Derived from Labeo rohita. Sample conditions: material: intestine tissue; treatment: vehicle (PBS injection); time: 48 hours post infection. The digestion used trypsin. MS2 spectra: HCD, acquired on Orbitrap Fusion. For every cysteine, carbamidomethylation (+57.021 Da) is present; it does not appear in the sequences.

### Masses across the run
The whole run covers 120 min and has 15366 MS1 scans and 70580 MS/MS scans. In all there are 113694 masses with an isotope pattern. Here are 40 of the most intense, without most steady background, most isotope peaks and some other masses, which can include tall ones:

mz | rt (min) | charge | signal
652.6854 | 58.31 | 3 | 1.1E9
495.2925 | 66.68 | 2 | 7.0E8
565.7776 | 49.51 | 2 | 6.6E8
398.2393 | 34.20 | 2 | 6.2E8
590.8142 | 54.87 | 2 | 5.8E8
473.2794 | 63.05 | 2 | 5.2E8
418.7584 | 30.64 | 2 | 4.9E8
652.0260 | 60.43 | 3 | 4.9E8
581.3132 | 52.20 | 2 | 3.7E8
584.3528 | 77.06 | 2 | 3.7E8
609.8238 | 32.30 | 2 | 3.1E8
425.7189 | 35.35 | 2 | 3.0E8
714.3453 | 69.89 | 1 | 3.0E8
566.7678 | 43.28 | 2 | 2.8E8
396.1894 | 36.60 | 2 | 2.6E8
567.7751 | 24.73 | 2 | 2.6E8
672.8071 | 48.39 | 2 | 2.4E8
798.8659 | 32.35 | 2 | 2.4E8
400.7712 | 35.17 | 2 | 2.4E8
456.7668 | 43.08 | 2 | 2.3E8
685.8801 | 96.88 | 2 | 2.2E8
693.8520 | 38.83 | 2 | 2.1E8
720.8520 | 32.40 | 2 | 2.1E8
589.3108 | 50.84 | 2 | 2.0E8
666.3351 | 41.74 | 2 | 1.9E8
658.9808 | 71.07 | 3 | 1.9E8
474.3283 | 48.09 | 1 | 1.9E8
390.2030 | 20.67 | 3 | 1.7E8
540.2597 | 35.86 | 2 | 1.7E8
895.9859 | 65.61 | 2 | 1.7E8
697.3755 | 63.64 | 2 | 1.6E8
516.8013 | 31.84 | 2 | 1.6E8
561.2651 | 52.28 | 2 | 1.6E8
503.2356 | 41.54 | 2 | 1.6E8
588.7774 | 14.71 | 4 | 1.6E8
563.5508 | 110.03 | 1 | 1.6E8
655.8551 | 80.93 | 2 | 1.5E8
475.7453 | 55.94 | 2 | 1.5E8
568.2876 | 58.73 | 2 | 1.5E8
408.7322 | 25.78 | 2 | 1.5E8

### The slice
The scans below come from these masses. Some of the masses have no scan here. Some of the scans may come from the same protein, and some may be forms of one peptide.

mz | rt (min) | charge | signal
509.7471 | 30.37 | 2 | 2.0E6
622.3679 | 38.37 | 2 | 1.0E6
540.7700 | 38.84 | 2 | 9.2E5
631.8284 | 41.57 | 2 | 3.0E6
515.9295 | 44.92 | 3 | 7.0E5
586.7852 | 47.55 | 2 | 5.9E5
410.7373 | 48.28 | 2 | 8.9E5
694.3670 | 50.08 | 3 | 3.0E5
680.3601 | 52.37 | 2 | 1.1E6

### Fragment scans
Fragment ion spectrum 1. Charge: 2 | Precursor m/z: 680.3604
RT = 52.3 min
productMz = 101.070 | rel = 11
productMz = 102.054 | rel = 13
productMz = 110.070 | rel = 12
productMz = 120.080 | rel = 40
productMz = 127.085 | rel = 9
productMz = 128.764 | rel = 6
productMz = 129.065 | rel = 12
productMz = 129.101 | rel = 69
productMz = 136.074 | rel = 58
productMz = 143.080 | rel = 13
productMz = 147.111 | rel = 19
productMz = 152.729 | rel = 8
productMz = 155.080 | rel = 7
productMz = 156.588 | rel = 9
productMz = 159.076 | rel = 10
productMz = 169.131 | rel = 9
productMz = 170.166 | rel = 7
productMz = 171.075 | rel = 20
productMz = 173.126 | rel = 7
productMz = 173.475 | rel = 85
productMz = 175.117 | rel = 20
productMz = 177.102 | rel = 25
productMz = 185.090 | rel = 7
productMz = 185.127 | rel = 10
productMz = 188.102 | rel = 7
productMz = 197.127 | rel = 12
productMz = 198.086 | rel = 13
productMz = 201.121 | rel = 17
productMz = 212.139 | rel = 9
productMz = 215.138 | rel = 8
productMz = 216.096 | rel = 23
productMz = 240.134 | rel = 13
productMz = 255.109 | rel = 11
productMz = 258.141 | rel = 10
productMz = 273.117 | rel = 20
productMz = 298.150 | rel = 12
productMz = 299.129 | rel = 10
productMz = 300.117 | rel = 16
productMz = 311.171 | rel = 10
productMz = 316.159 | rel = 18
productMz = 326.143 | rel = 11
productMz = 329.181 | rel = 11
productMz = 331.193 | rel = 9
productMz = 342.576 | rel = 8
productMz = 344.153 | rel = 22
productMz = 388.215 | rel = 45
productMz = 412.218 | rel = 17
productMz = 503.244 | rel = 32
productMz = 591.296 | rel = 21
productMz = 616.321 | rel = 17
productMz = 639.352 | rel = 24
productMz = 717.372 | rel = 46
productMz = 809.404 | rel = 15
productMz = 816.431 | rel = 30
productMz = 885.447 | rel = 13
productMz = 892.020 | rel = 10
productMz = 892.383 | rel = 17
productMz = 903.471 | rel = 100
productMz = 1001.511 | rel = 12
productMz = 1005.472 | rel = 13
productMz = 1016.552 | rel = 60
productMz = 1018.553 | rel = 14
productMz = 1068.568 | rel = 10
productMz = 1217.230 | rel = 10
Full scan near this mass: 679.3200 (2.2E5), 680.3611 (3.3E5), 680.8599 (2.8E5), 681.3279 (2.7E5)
Suggested sequence: AGSGALSVTIDGPSK - secure, 99%
Source protein: Filamin-C-like isoform X2 (ROHU_002527, A0A498NCY2)
Annotated peaks: a(2) = 101.070 | b(2) = 129.065 | y(1)-H2O = 129.101 | y(1) = 147.111 | a(3) = 188.102 | b(3)-H2O = 198.086 | b(3) = 216.096 | b(4)-H2O = 255.109 | b(4) = 273.117 | a(5) = 316.159 | b(5)-H2O = 326.143 | int. SGAL = 329.181 | y(3) = 331.193 | b(5) = 344.153 | y(4) = 388.215 | y(5) = 503.244 | y(6) = 616.321 | y(7) = 717.372 | y(8) = 816.431 | y(9)-H2O = 885.447 | y(9) = 903.471 | y(10) = 1016.552

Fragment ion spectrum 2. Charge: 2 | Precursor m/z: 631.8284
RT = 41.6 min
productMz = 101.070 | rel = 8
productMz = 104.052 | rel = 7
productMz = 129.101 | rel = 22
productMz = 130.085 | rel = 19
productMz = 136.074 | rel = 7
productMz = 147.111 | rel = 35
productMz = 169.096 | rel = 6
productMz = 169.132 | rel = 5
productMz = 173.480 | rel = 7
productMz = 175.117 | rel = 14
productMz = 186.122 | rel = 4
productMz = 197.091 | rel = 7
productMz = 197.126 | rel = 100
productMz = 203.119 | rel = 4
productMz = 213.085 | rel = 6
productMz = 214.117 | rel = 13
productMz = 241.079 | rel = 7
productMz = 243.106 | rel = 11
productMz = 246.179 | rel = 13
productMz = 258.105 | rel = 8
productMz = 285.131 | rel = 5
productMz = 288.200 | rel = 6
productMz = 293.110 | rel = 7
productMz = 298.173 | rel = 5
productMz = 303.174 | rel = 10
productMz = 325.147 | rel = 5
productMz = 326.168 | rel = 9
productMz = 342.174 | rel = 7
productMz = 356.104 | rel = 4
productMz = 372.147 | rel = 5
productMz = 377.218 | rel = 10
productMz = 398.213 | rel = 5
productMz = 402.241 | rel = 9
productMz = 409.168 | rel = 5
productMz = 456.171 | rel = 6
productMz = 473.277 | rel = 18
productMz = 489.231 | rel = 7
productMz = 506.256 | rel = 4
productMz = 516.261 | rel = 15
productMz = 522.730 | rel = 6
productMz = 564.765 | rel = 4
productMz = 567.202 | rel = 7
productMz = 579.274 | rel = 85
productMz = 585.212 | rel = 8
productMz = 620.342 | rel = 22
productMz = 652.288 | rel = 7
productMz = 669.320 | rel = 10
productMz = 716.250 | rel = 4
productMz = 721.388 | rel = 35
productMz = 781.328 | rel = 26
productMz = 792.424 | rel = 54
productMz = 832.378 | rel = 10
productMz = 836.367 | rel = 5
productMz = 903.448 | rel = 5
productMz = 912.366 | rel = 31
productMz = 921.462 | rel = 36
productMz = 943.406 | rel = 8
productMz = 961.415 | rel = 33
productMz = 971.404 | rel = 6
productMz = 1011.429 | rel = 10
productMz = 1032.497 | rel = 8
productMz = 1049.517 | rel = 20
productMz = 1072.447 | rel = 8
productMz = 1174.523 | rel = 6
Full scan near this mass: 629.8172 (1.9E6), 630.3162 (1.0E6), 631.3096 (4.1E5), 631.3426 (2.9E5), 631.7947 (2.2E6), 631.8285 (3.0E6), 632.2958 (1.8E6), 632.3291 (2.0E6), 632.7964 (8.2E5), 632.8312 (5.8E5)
Suggested sequence: VNQEATFAVQR - secure, 99%
Source protein: Filamin-C-like isoform X2 (ROHU_002527, A0A498NCY2)
Annotated peaks: imm Q = 101.070 | y(1) = 175.117 | a(2) = 186.122 | b(2)-NH3 = 197.091 | b(2) = 214.117 | y(2) = 303.174 | b(3)-NH3 = 325.147 | b(3) = 342.174 | int. NQE = 372.147 | y(3) = 402.241 | y(4) = 473.277 | y(9)-H2O²⁺ = 516.261 | y(5) = 620.342 | y(6) = 721.388 | y(7) = 792.424 | y(8)-H2O = 903.448 | y(8) = 921.462 | y(9)-NH3 = 1032.497 | y(9) = 1049.517

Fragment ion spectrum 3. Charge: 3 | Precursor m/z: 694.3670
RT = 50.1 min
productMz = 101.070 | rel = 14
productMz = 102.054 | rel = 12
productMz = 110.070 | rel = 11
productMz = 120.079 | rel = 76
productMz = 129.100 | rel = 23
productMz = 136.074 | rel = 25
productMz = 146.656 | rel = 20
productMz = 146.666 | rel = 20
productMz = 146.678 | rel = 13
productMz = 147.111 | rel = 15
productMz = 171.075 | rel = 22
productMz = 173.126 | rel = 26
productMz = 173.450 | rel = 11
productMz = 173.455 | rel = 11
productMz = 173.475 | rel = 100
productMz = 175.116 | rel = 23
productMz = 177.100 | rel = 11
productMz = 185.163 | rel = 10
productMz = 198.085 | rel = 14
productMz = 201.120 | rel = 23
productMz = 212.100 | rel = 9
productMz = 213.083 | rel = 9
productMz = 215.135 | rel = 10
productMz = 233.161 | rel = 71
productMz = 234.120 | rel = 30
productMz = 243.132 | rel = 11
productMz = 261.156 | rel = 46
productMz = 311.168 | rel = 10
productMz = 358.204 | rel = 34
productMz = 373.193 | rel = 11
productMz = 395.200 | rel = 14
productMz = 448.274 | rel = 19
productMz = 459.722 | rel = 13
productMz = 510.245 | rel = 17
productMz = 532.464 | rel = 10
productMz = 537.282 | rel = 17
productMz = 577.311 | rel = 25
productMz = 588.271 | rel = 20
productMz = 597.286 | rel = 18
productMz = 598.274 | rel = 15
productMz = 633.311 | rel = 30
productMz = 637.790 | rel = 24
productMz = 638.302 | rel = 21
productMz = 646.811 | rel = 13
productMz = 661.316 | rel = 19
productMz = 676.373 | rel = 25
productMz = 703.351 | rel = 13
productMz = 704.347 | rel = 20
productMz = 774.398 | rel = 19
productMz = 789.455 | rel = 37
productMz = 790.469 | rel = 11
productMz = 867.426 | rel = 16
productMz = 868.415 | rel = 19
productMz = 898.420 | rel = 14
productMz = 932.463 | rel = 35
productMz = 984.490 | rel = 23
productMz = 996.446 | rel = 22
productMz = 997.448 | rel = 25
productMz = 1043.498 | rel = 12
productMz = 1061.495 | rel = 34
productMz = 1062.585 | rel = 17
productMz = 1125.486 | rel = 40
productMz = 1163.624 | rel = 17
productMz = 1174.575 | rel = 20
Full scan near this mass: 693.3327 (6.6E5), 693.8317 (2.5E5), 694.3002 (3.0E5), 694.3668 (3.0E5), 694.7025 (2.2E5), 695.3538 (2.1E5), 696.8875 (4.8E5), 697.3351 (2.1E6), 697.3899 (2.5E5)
Suggested sequence: LSGGHSLHETSSVLVETVTK - uncertain, 50%; LSGGHSLHETSSVIVETVTK - uncertain, 50%
These differ only by I and L, which have the same mass.
Source protein: Filamin-C-like isoform X2 (ROHU_002527, A0A498NCY2)
Annotated peaks under the best match: imm E = 102.054 | imm H = 110.070 | y(1)-H2O = 129.100 | y(1) = 147.111 | a(2) = 173.126 | b(2) = 201.120 | b(8)²⁺ = 395.200 | y(4) = 448.274 | b(9)²⁺ = 459.722 | b(10)²⁺ = 510.245 | y(5) = 577.311 | b(12)-H2O²⁺ = 588.271 | b(12)²⁺ = 597.286 | b(13)²⁺ = 646.811 | y(6) = 676.373 | b(14)²⁺ = 703.351 | y(7) = 789.455 | y(18)-NH3²⁺ = 932.463 | y(19)²⁺ = 984.490 | y(10) = 1062.585 | y(11) = 1163.624

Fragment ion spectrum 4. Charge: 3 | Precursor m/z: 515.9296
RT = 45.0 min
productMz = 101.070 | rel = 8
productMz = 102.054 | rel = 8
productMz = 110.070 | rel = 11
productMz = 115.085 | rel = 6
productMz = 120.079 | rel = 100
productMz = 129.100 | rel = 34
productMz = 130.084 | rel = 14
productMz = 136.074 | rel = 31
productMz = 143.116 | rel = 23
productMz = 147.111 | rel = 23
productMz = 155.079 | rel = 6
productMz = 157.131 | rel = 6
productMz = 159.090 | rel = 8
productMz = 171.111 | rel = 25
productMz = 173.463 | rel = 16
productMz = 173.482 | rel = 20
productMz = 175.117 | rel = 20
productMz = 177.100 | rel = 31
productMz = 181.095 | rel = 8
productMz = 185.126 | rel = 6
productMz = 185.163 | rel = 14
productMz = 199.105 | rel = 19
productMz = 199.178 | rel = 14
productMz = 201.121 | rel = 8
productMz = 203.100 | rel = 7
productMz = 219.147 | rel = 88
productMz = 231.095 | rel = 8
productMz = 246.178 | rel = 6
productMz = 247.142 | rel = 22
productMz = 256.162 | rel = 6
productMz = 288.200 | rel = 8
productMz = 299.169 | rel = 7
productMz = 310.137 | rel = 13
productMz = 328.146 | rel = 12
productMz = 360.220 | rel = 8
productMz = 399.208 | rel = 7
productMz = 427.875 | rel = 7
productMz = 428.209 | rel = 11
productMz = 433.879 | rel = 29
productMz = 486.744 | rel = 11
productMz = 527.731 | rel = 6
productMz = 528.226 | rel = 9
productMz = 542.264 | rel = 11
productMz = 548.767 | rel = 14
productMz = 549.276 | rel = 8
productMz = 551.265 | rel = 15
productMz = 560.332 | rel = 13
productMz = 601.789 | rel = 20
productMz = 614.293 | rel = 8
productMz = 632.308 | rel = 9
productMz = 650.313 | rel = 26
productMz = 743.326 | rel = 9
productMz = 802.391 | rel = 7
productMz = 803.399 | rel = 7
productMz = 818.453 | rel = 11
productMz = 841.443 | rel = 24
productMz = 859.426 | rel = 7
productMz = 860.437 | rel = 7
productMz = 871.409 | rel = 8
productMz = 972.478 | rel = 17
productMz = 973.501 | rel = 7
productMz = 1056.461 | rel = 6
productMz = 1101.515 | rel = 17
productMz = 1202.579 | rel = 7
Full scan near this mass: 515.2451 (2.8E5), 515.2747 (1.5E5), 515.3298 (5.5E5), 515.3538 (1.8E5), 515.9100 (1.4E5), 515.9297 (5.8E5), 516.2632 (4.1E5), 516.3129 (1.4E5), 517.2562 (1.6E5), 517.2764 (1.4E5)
Suggested sequence: FVPTEMGSHTVNVK - secure, 99%
Source protein: Filamin-C-like isoform X2 (ROHU_002527, A0A498NCY2)
Annotated peaks: imm E = 102.054 | imm H = 110.070 | imm F = 120.079 | y(1)-H2O = 129.100 | y(1)-NH3 = 130.084 | y(1) = 147.111 | int. PT-CO = 171.111 | int. PT-H2O = 181.095 | int. PT = 199.105 | int. TV = 201.121 | int. TE-CO = 203.100 | a(2) = 219.147 | int. TE = 231.095 | y(2) = 246.178 | b(2) = 247.142 | int. PTE-H2O = 310.137 | int. PTE = 328.146 | y(3) = 360.220 | y(12)³⁺ = 433.879 | y(9)²⁺ = 486.744 | y(10)-H2O²⁺ = 542.264 | y(10)²⁺ = 551.265 | y(5) = 560.332 | y(11)²⁺ = 601.789 | y(12)²⁺ = 650.313 | y(8) = 841.443 | y(9) = 972.478 | y(10) = 1101.515 | y(11) = 1202.579

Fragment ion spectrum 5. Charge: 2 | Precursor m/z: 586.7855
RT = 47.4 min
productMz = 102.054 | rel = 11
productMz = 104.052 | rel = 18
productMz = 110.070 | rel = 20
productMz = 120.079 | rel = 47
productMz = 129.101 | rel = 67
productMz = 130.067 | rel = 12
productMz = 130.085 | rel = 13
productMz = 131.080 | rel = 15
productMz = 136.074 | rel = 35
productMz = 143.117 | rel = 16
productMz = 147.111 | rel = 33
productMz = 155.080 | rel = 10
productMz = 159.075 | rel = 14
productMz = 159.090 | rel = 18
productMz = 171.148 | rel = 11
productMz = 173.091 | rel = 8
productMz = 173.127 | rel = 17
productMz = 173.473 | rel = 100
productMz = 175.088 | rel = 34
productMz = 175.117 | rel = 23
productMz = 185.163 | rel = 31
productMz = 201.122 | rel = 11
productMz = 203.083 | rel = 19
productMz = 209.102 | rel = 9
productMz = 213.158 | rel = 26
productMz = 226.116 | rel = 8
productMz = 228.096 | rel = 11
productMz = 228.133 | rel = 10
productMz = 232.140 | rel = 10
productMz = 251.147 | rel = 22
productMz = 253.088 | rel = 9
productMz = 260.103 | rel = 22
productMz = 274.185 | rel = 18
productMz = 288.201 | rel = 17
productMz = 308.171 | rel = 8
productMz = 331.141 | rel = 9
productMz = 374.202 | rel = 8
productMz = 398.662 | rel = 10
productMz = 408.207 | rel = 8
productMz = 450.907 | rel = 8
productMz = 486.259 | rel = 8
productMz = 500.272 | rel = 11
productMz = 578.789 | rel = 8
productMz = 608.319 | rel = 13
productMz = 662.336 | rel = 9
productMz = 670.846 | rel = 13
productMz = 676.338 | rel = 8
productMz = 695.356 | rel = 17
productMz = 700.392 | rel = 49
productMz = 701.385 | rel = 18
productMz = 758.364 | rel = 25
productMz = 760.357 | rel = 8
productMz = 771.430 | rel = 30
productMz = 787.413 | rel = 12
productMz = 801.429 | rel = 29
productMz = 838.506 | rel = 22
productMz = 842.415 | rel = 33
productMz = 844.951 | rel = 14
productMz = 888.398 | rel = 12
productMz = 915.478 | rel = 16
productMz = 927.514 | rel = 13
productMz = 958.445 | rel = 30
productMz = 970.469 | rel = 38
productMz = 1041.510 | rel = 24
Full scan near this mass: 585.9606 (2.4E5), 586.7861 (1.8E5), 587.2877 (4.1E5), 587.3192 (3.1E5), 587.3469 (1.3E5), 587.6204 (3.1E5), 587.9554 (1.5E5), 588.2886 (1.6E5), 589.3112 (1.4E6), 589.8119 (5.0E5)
Suggested sequence: MAGAFSSLSSSK - secure, 99%
Source protein: Filamin-C-like isoform X2 (ROHU_002527, A0A498NCY2)
Annotated peaks: imm M = 104.052 | imm F = 120.079 | y(1)-H2O = 129.101 | y(1)-NH3 = 130.085 | y(1) = 147.111 | a(2) = 175.088 | b(2) = 203.083 | b(3) = 260.103 | b(4) = 331.141 | y(4) = 408.207 | y(6) = 608.319 | y(7) = 695.356 | y(8) = 842.415 | y(10) = 970.469 | y(11) = 1041.510

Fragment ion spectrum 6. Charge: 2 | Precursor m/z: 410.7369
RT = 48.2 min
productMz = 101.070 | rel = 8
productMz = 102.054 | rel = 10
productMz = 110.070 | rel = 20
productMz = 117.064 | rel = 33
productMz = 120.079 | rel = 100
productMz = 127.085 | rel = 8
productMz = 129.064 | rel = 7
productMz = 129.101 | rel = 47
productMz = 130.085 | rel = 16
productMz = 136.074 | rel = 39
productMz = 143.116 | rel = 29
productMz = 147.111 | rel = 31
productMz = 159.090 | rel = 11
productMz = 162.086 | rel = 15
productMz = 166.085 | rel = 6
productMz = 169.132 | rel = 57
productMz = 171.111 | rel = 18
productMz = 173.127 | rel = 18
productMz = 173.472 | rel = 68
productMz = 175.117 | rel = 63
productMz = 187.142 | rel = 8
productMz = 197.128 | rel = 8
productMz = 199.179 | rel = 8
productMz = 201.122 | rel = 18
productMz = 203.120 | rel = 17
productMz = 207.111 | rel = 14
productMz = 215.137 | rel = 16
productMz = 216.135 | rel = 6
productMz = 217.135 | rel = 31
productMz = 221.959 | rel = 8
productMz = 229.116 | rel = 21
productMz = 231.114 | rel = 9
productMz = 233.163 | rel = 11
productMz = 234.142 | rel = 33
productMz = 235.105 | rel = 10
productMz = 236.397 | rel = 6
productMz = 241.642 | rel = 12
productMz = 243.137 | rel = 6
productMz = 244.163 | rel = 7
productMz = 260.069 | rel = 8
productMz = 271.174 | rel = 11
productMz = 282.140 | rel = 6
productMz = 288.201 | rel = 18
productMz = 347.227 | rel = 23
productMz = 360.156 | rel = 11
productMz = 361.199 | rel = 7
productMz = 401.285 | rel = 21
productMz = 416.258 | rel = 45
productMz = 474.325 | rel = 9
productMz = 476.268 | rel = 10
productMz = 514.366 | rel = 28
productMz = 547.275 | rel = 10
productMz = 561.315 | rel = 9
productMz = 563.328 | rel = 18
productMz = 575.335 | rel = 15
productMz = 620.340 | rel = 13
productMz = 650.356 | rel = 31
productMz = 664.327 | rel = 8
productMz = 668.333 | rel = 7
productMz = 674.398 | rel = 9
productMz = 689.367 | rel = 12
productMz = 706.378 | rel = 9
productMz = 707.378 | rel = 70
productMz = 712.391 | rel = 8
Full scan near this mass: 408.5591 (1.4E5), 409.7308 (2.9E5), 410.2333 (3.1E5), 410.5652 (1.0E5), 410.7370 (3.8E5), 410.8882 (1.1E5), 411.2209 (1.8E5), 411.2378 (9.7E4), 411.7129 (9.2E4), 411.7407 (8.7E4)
Suggested sequence: LGSFGAIR - secure, 99%
Source protein: Filamin-C-like isoform X2 (ROHU_002527, A0A498NCY2)
Annotated peaks: imm F = 120.079 | a(2) = 143.116 | b(2) = 171.111 | y(1) = 175.117 | y(2)-NH3 = 271.174 | y(2) = 288.201 | y(4) = 416.258 | y(5) = 563.328 | y(6) = 650.356 | y(7)-H2O = 689.367 | y(7) = 707.378

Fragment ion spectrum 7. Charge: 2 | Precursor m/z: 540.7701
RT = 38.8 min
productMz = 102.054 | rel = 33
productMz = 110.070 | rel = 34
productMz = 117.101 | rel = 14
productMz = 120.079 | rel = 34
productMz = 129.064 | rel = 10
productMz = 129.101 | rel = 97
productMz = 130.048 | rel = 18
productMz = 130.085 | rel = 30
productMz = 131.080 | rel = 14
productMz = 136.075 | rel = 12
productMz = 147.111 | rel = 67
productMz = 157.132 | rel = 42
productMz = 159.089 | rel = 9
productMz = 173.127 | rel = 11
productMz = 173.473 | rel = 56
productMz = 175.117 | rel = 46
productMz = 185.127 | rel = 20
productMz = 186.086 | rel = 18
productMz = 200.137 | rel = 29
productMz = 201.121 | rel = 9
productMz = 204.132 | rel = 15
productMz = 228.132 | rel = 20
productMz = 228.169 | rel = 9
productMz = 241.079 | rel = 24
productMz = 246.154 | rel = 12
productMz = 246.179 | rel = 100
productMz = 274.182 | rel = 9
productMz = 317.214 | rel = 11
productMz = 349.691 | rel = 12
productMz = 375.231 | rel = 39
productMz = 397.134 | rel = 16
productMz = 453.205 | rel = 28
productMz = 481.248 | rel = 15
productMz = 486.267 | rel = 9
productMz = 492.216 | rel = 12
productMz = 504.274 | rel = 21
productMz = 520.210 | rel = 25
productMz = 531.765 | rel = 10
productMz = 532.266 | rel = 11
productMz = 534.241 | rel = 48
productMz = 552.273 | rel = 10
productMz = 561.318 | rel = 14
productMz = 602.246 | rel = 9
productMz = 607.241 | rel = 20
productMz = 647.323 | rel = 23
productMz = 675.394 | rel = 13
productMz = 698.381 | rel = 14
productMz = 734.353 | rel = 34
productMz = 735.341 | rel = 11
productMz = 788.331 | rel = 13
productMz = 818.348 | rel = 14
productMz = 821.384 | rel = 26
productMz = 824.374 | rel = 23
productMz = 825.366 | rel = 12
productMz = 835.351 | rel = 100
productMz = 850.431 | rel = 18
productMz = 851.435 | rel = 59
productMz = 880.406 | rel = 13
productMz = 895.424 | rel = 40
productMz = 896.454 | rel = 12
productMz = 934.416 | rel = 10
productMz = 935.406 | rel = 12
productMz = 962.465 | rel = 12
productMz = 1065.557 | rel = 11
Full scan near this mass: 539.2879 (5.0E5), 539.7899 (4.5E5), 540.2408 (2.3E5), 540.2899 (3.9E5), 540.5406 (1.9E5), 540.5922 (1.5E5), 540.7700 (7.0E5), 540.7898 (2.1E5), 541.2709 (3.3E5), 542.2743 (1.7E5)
Suggested sequence: EN(-nh3)GVHSIDVK - uncertain, 60%
Source protein: Filamin-C-like isoform X2 (ROHU_002527, A0A498NCY2), if the peptide is right
Annotated peaks: a(1) = 102.054 | imm H = 110.070 | y(1)-H2O = 129.101 | y(1)-NH3 = 130.085 | y(1) = 147.111 | y(2)-H2O = 228.169 | y(2) = 246.179 | y(6)²⁺ = 349.691 | int. HSID = 453.205 | a(5) = 492.216 | b(5) = 520.210 | p-H2O²⁺ = 531.765 | p-H2O²⁺ M+1 = 532.266 | y(5) = 561.318 | b(6) = 607.241 | y(6) = 698.381 | b(8) = 835.351 | b(9) = 934.416

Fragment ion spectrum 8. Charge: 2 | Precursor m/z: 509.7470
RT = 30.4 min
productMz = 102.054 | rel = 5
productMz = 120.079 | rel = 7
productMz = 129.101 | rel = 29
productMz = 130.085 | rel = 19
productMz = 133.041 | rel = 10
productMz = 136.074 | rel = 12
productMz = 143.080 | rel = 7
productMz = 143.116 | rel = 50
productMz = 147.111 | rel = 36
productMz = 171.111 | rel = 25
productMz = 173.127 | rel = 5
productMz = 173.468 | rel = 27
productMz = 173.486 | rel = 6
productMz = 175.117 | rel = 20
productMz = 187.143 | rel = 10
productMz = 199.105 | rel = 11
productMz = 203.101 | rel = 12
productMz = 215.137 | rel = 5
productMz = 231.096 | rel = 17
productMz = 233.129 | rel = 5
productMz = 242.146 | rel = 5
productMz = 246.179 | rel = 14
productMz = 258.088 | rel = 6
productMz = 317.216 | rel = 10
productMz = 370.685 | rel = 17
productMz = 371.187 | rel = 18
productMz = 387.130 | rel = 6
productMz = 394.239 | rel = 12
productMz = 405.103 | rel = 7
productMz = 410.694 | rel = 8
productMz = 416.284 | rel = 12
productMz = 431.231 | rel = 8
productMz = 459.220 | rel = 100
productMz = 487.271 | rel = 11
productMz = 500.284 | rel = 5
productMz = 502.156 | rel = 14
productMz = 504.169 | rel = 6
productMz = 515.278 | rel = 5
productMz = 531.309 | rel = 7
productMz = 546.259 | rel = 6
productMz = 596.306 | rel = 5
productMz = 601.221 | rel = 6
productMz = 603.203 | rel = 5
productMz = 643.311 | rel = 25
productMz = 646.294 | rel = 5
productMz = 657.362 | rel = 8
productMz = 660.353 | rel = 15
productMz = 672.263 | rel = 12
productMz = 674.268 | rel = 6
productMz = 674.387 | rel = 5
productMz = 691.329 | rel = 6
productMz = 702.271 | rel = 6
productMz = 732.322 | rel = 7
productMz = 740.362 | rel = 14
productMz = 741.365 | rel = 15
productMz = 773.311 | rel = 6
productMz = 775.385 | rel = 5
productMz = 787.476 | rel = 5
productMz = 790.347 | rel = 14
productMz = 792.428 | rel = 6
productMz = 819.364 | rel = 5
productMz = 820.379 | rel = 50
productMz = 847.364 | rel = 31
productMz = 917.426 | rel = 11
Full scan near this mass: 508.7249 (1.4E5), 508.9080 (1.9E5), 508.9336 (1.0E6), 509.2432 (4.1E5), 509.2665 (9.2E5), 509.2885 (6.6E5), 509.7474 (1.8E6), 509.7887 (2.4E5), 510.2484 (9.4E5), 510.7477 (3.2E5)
Suggested sequence: TPCEDVAVK - secure, 99%
Source protein: Filamin-C-like isoform X2 (ROHU_002527, A0A498NCY2)
Annotated peaks: imm E = 102.054 | y(1)-H2O = 129.101 | y(1)-NH3 = 130.085 | imm C(cam) = 133.041 | y(1) = 147.111 | a(2) = 171.111 | b(2) = 199.105 | y(2) = 246.179 | y(3) = 317.216 | int. PCE = 387.130 | int. CED = 405.103 | y(7)²⁺ = 410.694 | y(4) = 416.284 | y(8)²⁺ = 459.220 | int. PCED = 502.156 | int. CEDV = 504.169 | y(5) = 531.309 | int. PCEDV = 601.221 | b(5) = 603.203 | y(6) = 660.353 | int. PCEDVA = 672.263 | b(6) = 702.271 | b(7) = 773.311 | y(7) = 820.379 | y(8) = 917.426

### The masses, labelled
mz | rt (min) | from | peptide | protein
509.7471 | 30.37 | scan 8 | TPCEDVAVK | Filamin-C-like isoform X2 (A0A498NCY2)
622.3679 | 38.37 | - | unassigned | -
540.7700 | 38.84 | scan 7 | EN(-nh3)GVHSIDVK (uncertain) | Filamin-C-like isoform X2 (A0A498NCY2), if the peptide is right
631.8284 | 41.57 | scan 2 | VNQEATFAVQR | Filamin-C-like isoform X2 (A0A498NCY2)
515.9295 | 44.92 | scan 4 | FVPTEMGSHTVNVK | Filamin-C-like isoform X2 (A0A498NCY2)
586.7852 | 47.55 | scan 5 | MAGAFSSLSSSK | Filamin-C-like isoform X2 (A0A498NCY2)
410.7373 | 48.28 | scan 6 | LGSFGAIR | Filamin-C-like isoform X2 (A0A498NCY2)
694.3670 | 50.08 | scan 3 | LSGGHSLHETSSVLVETVTK (I or L uncertain) | Filamin-C-like isoform X2 (A0A498NCY2)
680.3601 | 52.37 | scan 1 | AGSGALSVTIDGPSK | Filamin-C-like isoform X2 (A0A498NCY2)

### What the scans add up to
- Scans 1, 2, 3, 4, 5, 6 and 8: 7 peptides of Filamin-C-like isoform X2 (ROHU_002527, A0A498NCY2). These scans cover residues 2196-2203, 2241-2254, 2386-2396, 2496-2510, 2560-2579, 2583-2594 and 2641-2649 of its 2689 residues. Scan 7 may belong here too.